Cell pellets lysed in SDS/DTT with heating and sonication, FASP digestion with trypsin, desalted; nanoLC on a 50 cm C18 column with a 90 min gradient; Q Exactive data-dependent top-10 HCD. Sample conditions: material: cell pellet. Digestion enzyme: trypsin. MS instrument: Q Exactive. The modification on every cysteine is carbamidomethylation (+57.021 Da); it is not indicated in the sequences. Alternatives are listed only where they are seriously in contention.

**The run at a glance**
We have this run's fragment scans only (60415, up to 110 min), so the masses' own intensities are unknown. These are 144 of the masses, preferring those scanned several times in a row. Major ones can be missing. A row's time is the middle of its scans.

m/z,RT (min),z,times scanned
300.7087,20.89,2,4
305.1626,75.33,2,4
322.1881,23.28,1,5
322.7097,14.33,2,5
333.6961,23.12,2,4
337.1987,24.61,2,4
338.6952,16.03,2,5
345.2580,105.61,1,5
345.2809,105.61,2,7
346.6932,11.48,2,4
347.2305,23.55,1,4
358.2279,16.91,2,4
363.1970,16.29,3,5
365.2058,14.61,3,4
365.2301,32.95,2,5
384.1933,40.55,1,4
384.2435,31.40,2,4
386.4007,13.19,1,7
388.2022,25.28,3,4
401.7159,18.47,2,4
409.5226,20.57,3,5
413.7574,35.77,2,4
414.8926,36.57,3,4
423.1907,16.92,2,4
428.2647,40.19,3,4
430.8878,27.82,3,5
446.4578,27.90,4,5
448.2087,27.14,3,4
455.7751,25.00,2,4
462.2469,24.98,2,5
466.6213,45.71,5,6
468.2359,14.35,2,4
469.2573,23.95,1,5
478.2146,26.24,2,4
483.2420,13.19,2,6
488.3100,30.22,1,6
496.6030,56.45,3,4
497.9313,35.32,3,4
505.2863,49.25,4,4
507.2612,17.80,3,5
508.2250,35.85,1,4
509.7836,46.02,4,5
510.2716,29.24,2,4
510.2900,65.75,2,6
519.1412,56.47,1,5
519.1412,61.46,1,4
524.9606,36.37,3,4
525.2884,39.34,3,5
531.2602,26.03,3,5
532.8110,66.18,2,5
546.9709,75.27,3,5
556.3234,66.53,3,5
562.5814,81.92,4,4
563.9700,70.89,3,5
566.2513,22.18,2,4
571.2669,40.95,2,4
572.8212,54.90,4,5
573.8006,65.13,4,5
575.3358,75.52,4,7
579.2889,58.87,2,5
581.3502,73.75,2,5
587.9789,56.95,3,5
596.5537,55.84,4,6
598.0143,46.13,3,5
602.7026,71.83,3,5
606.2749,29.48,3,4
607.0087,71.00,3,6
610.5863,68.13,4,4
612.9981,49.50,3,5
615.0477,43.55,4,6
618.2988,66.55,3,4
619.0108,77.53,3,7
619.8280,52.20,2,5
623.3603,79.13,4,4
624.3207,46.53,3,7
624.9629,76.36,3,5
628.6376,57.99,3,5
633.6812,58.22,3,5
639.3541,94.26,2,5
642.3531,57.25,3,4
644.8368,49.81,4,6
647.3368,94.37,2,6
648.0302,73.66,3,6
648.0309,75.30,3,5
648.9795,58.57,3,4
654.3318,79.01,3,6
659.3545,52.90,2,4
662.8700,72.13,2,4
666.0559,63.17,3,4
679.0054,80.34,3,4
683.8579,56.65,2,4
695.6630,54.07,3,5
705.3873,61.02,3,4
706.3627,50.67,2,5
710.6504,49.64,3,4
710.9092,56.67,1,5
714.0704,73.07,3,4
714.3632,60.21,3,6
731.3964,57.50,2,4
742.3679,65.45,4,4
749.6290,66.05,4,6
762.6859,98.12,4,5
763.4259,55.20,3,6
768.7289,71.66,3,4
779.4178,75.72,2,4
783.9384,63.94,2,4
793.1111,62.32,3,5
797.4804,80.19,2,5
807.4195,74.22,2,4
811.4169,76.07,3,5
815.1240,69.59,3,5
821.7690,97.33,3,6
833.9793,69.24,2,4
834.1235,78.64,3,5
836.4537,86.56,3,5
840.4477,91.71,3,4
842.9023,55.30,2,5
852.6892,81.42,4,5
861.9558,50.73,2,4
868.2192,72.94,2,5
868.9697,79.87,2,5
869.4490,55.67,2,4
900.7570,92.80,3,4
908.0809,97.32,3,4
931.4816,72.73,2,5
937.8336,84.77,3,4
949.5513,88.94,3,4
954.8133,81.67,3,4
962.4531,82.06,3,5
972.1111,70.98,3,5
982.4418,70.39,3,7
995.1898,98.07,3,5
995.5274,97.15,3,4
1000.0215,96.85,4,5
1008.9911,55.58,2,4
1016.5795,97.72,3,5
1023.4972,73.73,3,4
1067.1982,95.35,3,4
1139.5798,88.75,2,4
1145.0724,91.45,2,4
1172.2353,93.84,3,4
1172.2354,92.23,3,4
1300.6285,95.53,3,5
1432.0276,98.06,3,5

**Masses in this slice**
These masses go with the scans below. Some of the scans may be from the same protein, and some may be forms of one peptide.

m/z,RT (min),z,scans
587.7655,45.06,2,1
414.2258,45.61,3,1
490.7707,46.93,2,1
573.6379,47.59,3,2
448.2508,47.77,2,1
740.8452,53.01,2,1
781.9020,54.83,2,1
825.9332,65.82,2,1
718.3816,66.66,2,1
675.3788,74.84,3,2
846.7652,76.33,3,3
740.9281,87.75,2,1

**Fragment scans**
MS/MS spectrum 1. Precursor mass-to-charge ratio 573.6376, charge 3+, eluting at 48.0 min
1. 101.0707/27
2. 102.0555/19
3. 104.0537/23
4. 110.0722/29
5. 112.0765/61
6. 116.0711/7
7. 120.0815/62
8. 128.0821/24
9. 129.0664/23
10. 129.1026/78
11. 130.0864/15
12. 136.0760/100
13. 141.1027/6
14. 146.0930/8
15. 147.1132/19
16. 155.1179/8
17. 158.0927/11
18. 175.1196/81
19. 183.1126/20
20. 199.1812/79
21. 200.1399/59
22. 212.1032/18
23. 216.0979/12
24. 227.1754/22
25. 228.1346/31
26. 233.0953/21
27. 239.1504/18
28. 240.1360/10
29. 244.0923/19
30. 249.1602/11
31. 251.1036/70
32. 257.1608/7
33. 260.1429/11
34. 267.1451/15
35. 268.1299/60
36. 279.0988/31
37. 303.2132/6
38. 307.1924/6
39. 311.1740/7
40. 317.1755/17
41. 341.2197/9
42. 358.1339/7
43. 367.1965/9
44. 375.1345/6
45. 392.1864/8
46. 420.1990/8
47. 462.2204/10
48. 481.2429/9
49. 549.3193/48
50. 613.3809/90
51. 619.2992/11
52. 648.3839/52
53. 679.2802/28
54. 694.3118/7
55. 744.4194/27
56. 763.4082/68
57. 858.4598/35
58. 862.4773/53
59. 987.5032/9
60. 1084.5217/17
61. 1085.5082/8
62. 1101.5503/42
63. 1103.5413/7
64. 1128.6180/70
Peak annotations: y1 at 175.1196, y2 at 303.2132, y5 at 613.3809, y5 2+ at 307.1924, y6 at 744.4194, y7 at 858.4598, y8 at 987.5032, y9 at 1101.5503, b2 at 227.1754, y1-NH3 at 158.0927, y9-NH3 at 1084.5217, a2 at 199.1812, int PNV at 311.1740, int NEN at 358.1339, int ENM at 375.1345, imm E at 102.0555, imm M at 104.0537, imm Y at 136.0760
Matches:
1. LLDYINENMPNVKR (secure)

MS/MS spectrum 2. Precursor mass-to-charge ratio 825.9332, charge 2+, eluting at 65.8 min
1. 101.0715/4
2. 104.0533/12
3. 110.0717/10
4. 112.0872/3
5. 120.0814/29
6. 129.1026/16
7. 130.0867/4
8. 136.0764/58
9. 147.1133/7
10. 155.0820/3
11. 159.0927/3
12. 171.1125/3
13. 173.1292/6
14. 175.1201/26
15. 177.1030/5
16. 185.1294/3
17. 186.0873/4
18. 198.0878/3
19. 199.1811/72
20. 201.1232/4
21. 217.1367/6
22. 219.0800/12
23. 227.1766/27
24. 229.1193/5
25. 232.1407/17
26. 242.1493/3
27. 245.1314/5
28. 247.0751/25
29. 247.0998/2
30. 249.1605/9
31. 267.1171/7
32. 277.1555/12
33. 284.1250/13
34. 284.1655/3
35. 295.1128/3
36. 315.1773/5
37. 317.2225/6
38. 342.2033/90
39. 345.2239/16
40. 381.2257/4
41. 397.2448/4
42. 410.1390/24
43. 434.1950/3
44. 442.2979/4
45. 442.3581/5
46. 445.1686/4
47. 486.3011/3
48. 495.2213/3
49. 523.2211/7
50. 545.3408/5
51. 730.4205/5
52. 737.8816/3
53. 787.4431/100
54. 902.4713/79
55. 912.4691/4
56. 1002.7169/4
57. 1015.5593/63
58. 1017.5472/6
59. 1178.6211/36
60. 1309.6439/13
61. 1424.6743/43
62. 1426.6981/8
Peak annotations: y1 at 175.1201, y2 at 232.1407, y3 at 345.2239, y5 at 545.3408, y7 at 730.4205, y8 at 787.4431, y9 at 902.4713, y10 at 1015.5593, y11 at 1178.6211, y12 at 1309.6439, y13 at 1424.6743, b2 at 227.1766, b3 at 342.2033, a2 at 199.1811, int LG at 171.1125, int SI-CO at 173.1292, int GQ at 186.0873, int SI at 201.1232, int DM-CO at 219.0800, int ID at 229.1193, int DM at 247.0751, int YL-CO at 249.1605, int MY-CO at 267.1171, int YL at 277.1555, int MY at 295.1128, int DMY at 410.1390, int IDMY at 523.2211, imm Q at 101.0715, imm M at 104.0533, imm R-NH3 at 112.0872, imm Y at 136.0764
Matches:
1. LIDMYLDGGQSILGR (secure)

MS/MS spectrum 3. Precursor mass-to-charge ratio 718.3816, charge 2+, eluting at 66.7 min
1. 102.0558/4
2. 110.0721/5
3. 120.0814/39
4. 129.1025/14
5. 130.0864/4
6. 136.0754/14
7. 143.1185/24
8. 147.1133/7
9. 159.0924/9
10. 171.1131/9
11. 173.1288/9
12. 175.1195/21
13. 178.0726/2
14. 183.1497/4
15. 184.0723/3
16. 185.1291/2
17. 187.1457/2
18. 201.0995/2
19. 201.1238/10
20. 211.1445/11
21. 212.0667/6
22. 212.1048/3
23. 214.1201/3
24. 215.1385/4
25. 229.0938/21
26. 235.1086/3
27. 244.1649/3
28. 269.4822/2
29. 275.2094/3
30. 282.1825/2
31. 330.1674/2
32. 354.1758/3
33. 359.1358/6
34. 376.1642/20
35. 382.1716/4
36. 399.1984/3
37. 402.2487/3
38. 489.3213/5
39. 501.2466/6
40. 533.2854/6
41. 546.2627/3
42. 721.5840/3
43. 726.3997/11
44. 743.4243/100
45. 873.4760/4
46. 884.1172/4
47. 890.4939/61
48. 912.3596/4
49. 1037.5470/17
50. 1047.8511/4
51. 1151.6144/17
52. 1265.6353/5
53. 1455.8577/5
Peak annotations: y1 at 175.1195, y3 at 402.2487, y4 at 533.2854, y6 at 743.4243, y7 at 890.4939, y8 at 1037.5470, y9 at 1151.6144, y10 at 1265.6353, b2 at 171.1131, b4 at 399.1984, b5 at 546.2627, y6-NH3 at 726.3997, y7-NH3 at 873.4760, b4-NH3 at 382.1716, a2 at 143.1185, int PL-CO at 183.1497, int NN-CO at 201.0995, int PL at 211.1445, int VN at 214.1201, int NN at 229.0938, int NNF at 376.1642, imm F at 120.0814
Matches:
1. AVNNFFPLMQVR (secure)

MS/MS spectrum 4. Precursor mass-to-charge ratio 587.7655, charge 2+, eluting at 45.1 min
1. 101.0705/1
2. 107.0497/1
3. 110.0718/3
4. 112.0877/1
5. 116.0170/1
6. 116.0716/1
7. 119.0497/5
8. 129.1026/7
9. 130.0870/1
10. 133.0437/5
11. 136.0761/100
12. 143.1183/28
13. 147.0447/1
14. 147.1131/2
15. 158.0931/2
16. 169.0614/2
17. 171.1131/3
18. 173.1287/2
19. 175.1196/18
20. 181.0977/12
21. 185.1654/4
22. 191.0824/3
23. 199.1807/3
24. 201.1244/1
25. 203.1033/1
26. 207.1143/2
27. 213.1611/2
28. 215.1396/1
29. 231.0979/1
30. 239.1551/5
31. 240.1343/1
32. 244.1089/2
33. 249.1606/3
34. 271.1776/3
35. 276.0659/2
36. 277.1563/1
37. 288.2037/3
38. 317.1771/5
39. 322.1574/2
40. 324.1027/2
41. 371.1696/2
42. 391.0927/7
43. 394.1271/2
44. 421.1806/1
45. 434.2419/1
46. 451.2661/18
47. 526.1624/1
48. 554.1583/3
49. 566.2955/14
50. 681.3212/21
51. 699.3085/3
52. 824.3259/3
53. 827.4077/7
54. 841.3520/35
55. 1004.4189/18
Peak annotations: y1 at 175.1196, y2 at 288.2037, y3 at 451.2661, y4 at 566.2955, y5 at 681.3212, y6 at 841.3520, y6 2+ at 421.1806, y7 at 1004.4189, b2 at 171.1131, y1-NH3 at 158.0931, y2-NH3 at 271.1776, y3-NH3 at 434.2419, y6-NH3 at 824.3259, a2 at 143.1183, int LY-CO at 249.1606, int CD at 276.0659, int LY at 277.1563, int YC at 324.1027, int CDD at 391.0927, int DDY at 394.1271, int YCDD at 554.1583, imm R-NH3 at 112.0877, imm C(cam) at 133.0437, imm Y at 136.0761
Matches:
1. GLYCDDYLR (secure)

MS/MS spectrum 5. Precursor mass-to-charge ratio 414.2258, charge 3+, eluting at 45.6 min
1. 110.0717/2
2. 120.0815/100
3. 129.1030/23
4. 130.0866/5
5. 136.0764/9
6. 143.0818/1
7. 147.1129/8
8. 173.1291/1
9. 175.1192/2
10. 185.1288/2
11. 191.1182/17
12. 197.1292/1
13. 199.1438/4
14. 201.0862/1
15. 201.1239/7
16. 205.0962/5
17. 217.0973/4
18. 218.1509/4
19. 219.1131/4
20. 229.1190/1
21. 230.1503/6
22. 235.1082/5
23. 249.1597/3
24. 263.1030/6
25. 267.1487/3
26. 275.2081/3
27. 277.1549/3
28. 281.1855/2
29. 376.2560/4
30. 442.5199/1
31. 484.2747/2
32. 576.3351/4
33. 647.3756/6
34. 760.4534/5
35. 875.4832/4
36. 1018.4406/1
Peak annotations: y1 at 147.1129, y2 at 275.2081, y3 at 376.2560, y5 at 576.3351, y6 at 647.3756, y7 at 760.4534, y8 at 875.4832, b2 at 219.1131, y1-H2O at 129.1030, y1-NH3 at 130.0866, a2 at 191.1182, int AA at 143.0818, int LA at 185.1288, int AE at 201.0862, int DL-CO at 201.1239, int DL at 229.1190, int TK at 230.1503, int FD-CO at 235.1082, int FD at 263.1030, imm F at 120.0815
Matches:
1. AFFDLAAETKK (secure)

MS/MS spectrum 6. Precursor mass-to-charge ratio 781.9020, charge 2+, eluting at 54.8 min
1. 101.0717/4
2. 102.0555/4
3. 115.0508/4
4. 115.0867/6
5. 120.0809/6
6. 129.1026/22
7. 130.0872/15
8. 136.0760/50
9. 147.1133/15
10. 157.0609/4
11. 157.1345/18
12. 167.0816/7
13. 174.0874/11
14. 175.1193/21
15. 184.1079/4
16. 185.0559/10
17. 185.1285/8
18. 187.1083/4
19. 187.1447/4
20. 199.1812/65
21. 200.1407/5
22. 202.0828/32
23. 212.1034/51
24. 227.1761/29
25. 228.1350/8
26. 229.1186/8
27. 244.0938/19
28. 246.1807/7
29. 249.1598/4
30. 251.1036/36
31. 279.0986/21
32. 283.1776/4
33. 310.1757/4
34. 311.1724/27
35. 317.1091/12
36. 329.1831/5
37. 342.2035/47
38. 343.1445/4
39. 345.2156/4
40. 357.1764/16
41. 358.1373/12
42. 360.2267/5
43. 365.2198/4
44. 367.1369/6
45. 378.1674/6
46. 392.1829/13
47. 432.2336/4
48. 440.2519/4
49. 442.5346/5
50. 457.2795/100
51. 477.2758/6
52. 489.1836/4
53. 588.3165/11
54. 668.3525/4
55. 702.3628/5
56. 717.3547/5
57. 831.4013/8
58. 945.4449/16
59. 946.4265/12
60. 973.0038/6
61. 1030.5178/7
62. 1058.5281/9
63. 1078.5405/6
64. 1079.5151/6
Compared with scan 1, this peptide measures about 156.10 Da lighter. The peaks in common include scan 1's b2. Shifted by that mass: scan 1's y2 to 147.1133 (y1 here), y5 to 457.2795 (y4 here), y6 to 588.3165 (y5 here), y7 to 702.3628 (y6 here), y8 to 831.4013 (y7 here).
Peak annotations: y1 at 147.1133, y2 at 246.1807, y3 at 360.2267, y4 at 457.2795, y5 at 588.3165, y6 at 702.3628, y7 at 831.4013, y8 at 945.4449, y9 at 1058.5281, b2 at 227.1761, b3 at 342.2035, y1-H2O at 129.1026, y1-NH3 at 130.0872, y4-NH3 at 440.2519, a2 at 199.1812, int PN-CO at 184.1079, int IN-CO at 200.1407, int PN at 212.1034, int IN at 228.1350, int LD at 229.1186, int NE at 244.0938, int DY-CO at 251.1036, int DY at 279.0986, int PNV at 311.1724, int NMP at 343.1445, int INE at 357.1764, int NEN at 358.1373, int LDY at 392.1829, imm E at 102.0555, imm Y at 136.0760
Matches:
1. LLDYINENMPNVK (secure)

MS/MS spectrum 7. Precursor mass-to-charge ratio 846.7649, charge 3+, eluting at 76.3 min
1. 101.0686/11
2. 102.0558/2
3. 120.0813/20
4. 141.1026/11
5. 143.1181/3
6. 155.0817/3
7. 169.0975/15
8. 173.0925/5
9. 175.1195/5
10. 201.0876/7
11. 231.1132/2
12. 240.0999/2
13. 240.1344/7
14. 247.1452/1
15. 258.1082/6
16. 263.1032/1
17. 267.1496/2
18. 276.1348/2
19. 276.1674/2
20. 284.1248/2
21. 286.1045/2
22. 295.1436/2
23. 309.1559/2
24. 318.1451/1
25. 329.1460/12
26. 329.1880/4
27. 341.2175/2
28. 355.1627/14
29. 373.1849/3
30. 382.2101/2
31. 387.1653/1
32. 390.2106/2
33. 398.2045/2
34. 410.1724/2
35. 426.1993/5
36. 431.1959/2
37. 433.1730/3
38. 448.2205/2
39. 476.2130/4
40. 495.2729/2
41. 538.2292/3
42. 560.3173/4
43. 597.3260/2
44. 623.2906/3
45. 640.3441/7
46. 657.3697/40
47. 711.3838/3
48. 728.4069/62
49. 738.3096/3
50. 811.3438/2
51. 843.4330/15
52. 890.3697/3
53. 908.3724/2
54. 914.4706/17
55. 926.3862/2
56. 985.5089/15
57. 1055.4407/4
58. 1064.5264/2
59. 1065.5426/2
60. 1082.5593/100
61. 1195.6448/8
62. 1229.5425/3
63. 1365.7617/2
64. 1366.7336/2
Peak annotations: no ion series assigned
Matches: none found
A peptide near this m/z would explain some peaks: AEQFFDSTFVGILPAADAPGINTR [z=3] - y1 at 175.1195, b2 at 201.0876, y2 at 276.1674, b3 at 329.1460, y3 at 390.2106, b4 at 476.2130, y5 at 560.3173, y6 at 657.3697, y7 at 728.4069, b6 at 738.3096, y8 at 843.4330, y9 at 914.4706, b8 at 926.3862, y10 at 985.5089, y11 at 1082.5593, y12 at 1195.6448, b11 at 1229.5425

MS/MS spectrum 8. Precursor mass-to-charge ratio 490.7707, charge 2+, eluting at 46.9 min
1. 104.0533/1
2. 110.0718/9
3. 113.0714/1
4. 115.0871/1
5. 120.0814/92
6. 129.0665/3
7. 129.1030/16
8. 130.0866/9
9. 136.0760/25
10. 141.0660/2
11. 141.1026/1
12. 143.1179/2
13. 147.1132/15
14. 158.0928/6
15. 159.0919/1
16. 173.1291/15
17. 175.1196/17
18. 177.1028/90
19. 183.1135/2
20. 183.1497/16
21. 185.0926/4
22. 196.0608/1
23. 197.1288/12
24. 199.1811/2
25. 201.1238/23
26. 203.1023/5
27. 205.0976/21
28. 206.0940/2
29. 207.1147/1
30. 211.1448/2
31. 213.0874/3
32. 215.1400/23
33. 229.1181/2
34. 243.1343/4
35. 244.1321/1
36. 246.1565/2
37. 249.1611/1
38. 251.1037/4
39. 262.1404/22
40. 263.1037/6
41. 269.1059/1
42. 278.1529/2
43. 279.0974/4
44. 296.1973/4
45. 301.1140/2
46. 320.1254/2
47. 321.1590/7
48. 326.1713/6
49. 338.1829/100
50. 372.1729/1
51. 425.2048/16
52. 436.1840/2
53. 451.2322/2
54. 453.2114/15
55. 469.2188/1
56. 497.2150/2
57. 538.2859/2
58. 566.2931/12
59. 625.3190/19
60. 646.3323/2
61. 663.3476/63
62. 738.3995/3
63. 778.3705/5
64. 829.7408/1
Peak annotations: y1 at 147.1132, y2 at 262.1404, y3 at 425.2048, y4 at 538.2859, y5 at 625.3190, y6 at 738.3995, b2 at 243.1343, y1-H2O at 129.1030, y1-NH3 at 130.0866, y2-H2O at 244.1321, a2 at 215.1400, imm Y at 136.0760
Matches:
1. ELISLYDK (secure)
Probable co-eluting peptide: GFDPIDYR [z=2] - y1 at 175.1196, b2 at 205.0976, b3 at 320.1254, y2 at 338.1829, y3 at 453.2114, y4 at 566.2931, y5 at 663.3476, y6 at 778.3705

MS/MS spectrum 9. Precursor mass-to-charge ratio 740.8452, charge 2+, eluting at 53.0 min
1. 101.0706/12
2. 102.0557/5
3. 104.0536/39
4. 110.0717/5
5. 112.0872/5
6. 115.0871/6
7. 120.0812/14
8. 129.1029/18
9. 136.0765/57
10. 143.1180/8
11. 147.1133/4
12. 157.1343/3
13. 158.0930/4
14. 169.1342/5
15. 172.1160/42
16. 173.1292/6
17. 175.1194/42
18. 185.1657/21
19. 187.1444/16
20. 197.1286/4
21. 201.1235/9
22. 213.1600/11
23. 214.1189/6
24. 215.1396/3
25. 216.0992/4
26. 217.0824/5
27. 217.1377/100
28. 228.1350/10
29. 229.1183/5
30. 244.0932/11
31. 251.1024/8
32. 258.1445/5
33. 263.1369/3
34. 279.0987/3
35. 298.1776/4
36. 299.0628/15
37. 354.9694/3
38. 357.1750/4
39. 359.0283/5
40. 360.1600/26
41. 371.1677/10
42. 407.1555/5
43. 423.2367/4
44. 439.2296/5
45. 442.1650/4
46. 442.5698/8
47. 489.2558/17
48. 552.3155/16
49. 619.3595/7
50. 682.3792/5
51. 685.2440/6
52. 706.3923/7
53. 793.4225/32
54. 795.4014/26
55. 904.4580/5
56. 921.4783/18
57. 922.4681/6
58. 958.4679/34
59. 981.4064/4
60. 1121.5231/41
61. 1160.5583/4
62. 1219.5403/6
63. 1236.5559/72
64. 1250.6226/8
Peak annotations: y1 at 175.1194, y3 at 439.2296, y4 at 552.3155, y6 at 795.4014, y7 at 958.4679, y8 at 1121.5231, y9 at 1236.5559, b3 at 360.1600, y1-NH3 at 158.0930, y9-NH3 at 1219.5403, a2 at 217.1377, int ID-CO at 201.1235, int NE-CO at 216.0992, int ID at 229.1183, int NE at 244.0932, int DY-CO at 251.1024, int DY at 279.0987, int NEI at 357.1750, int YNE at 407.1555, int DYY at 442.1650, imm E at 102.0557, imm M at 104.0536, imm R-NH3 at 112.0872, imm Y at 136.0765
Matches:
1. MIDYYNEIYTR (secure)

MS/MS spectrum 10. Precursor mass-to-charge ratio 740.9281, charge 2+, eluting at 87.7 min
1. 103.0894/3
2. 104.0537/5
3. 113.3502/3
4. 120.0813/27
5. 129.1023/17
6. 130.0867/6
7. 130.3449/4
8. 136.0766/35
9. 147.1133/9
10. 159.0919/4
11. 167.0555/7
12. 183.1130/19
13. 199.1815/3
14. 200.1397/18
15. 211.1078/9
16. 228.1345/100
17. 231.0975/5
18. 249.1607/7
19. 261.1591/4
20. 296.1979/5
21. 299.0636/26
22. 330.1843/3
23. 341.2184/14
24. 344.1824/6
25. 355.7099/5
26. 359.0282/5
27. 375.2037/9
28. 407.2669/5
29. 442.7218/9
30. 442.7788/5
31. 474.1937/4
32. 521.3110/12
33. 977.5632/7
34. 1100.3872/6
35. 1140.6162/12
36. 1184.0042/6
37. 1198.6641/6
Peak annotations: y1 at 147.1133, y3 at 407.2669, y4 at 521.3110, y8 at 977.5632, y9 at 1140.6162, b2 at 228.1345, b3 at 341.2184, y1-H2O at 129.1023, y1-NH3 at 130.0867, b2-NH3 at 211.1078, a2 at 200.1397, int TE at 231.0975, int FL at 261.1591, int TEL at 344.1824, int INF at 375.2037, imm F at 120.0813, imm Y at 136.0766
Matches:
1. LNIYTELINFLK (secure)

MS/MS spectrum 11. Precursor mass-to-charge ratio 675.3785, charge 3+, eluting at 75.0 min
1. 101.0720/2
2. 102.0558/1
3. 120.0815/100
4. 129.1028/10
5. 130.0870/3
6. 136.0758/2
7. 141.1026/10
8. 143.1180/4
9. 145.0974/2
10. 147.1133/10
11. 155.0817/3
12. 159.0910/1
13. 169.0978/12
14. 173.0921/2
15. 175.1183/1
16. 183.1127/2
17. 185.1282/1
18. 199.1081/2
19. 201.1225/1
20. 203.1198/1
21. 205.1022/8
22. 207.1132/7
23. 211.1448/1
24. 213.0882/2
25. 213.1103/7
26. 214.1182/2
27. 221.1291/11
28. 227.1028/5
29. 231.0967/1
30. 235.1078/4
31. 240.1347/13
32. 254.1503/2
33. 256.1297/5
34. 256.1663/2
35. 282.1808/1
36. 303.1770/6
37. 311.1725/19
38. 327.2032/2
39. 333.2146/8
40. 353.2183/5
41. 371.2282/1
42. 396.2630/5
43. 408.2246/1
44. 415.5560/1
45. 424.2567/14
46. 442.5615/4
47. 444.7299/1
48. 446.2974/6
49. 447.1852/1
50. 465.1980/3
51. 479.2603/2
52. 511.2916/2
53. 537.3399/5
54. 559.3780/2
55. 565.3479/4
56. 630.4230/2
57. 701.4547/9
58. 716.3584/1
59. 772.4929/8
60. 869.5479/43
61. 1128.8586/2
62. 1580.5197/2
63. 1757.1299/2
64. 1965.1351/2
Peak annotations: no ion series assigned
Matches: unassigned
A peptide near this m/z would explain some peaks: FSTEVGLTATFPAAALISVK [z=3] - y1 at 147.1133, b2 at 235.1078, y3 at 333.2146, y4 at 446.2974, b4 at 465.1980, y5 at 559.3780, y6 at 630.4230, y7 at 701.4547, y8 at 772.4929, y9 at 869.5479

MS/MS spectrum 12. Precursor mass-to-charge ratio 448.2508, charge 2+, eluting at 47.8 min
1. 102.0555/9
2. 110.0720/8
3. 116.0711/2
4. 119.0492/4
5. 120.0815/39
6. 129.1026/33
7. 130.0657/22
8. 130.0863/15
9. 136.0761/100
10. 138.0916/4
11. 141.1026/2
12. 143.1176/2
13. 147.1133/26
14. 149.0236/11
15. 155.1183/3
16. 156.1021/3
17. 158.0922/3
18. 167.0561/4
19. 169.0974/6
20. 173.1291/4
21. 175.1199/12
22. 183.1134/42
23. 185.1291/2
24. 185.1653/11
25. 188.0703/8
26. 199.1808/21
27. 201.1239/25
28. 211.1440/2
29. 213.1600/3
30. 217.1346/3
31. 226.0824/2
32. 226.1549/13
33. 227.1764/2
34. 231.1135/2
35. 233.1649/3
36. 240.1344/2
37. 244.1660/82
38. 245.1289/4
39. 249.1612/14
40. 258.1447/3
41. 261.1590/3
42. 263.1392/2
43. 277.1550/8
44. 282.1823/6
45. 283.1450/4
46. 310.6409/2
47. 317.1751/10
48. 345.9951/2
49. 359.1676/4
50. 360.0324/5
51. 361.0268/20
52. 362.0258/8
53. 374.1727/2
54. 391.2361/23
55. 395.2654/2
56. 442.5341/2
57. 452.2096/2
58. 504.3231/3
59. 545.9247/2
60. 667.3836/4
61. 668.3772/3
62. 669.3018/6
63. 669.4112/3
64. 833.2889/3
Peak annotations: y1 at 147.1133, y2 at 244.1660, y3 at 391.2361, y4 at 504.3231, y5 at 667.3836, y1-H2O at 129.1026, y1-NH3 at 130.0863, y2-H2O at 226.1549, b3-H2O at 374.1727, a1 at 102.0555, a2 at 201.1239, int FP-CO at 217.1346, int LF-CO at 233.1649, int FP at 245.1289, int YL-CO at 249.1612, int LF at 261.1590, int VY at 263.1392, int YL at 277.1550, imm F at 120.0815, imm Y at 136.0761
Matches:
1. EVYLFPK (secure)

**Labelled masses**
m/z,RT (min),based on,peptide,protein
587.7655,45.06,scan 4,GLYCDDYLR,Uncharacterized protein (A0A0B7H1W0)
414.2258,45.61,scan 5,AFFDLAAETKK,Uncharacterized protein (A0A0B7GT15)
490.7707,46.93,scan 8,ELISLYDK,Uncharacterized protein (A0A0B7H1W0)
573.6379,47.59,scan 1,LLDYINENMPNVKR,Uncharacterized protein (A0A0B7H1W0)
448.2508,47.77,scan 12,EVYLFPK,Uncharacterized protein (A0A0B7GT15)
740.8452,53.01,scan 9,MIDYYNEIYTR,Uncharacterized protein (A0A0B7GT15)
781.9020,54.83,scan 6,LLDYINENMPNVK,Uncharacterized protein (A0A0B7H1W0)
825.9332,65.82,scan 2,LIDMYLDGGQSILGR,Uncharacterized protein (A0A0B7GT15)
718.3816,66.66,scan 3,AVNNFFPLMQVR,Uncharacterized protein (A0A0B7GT15)
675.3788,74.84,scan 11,unlabelled,-
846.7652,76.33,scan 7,unlabelled,-
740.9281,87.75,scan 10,LNIYTELINFLK,Uncharacterized protein (A0A0B7GT15)

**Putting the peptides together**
- Scans 1, 4, 6 and 8: 4 peptides of Uncharacterized protein (TPHV1_500041, A0A0B7H1W0, Treponema phagedenis). These scans cover residues 84-97, 114-121 and 144-152 of its 288 residues.
- Scans 2, 3, 5, 9, 10 and 12: 6 peptides of Uncharacterized protein (TPHV1_20140, A0A0B7GT15, Treponema phagedenis). These scans cover residues 1-11, 31-45, 77-88, 164-174, 211-217 and 250-261 of its 267 residues.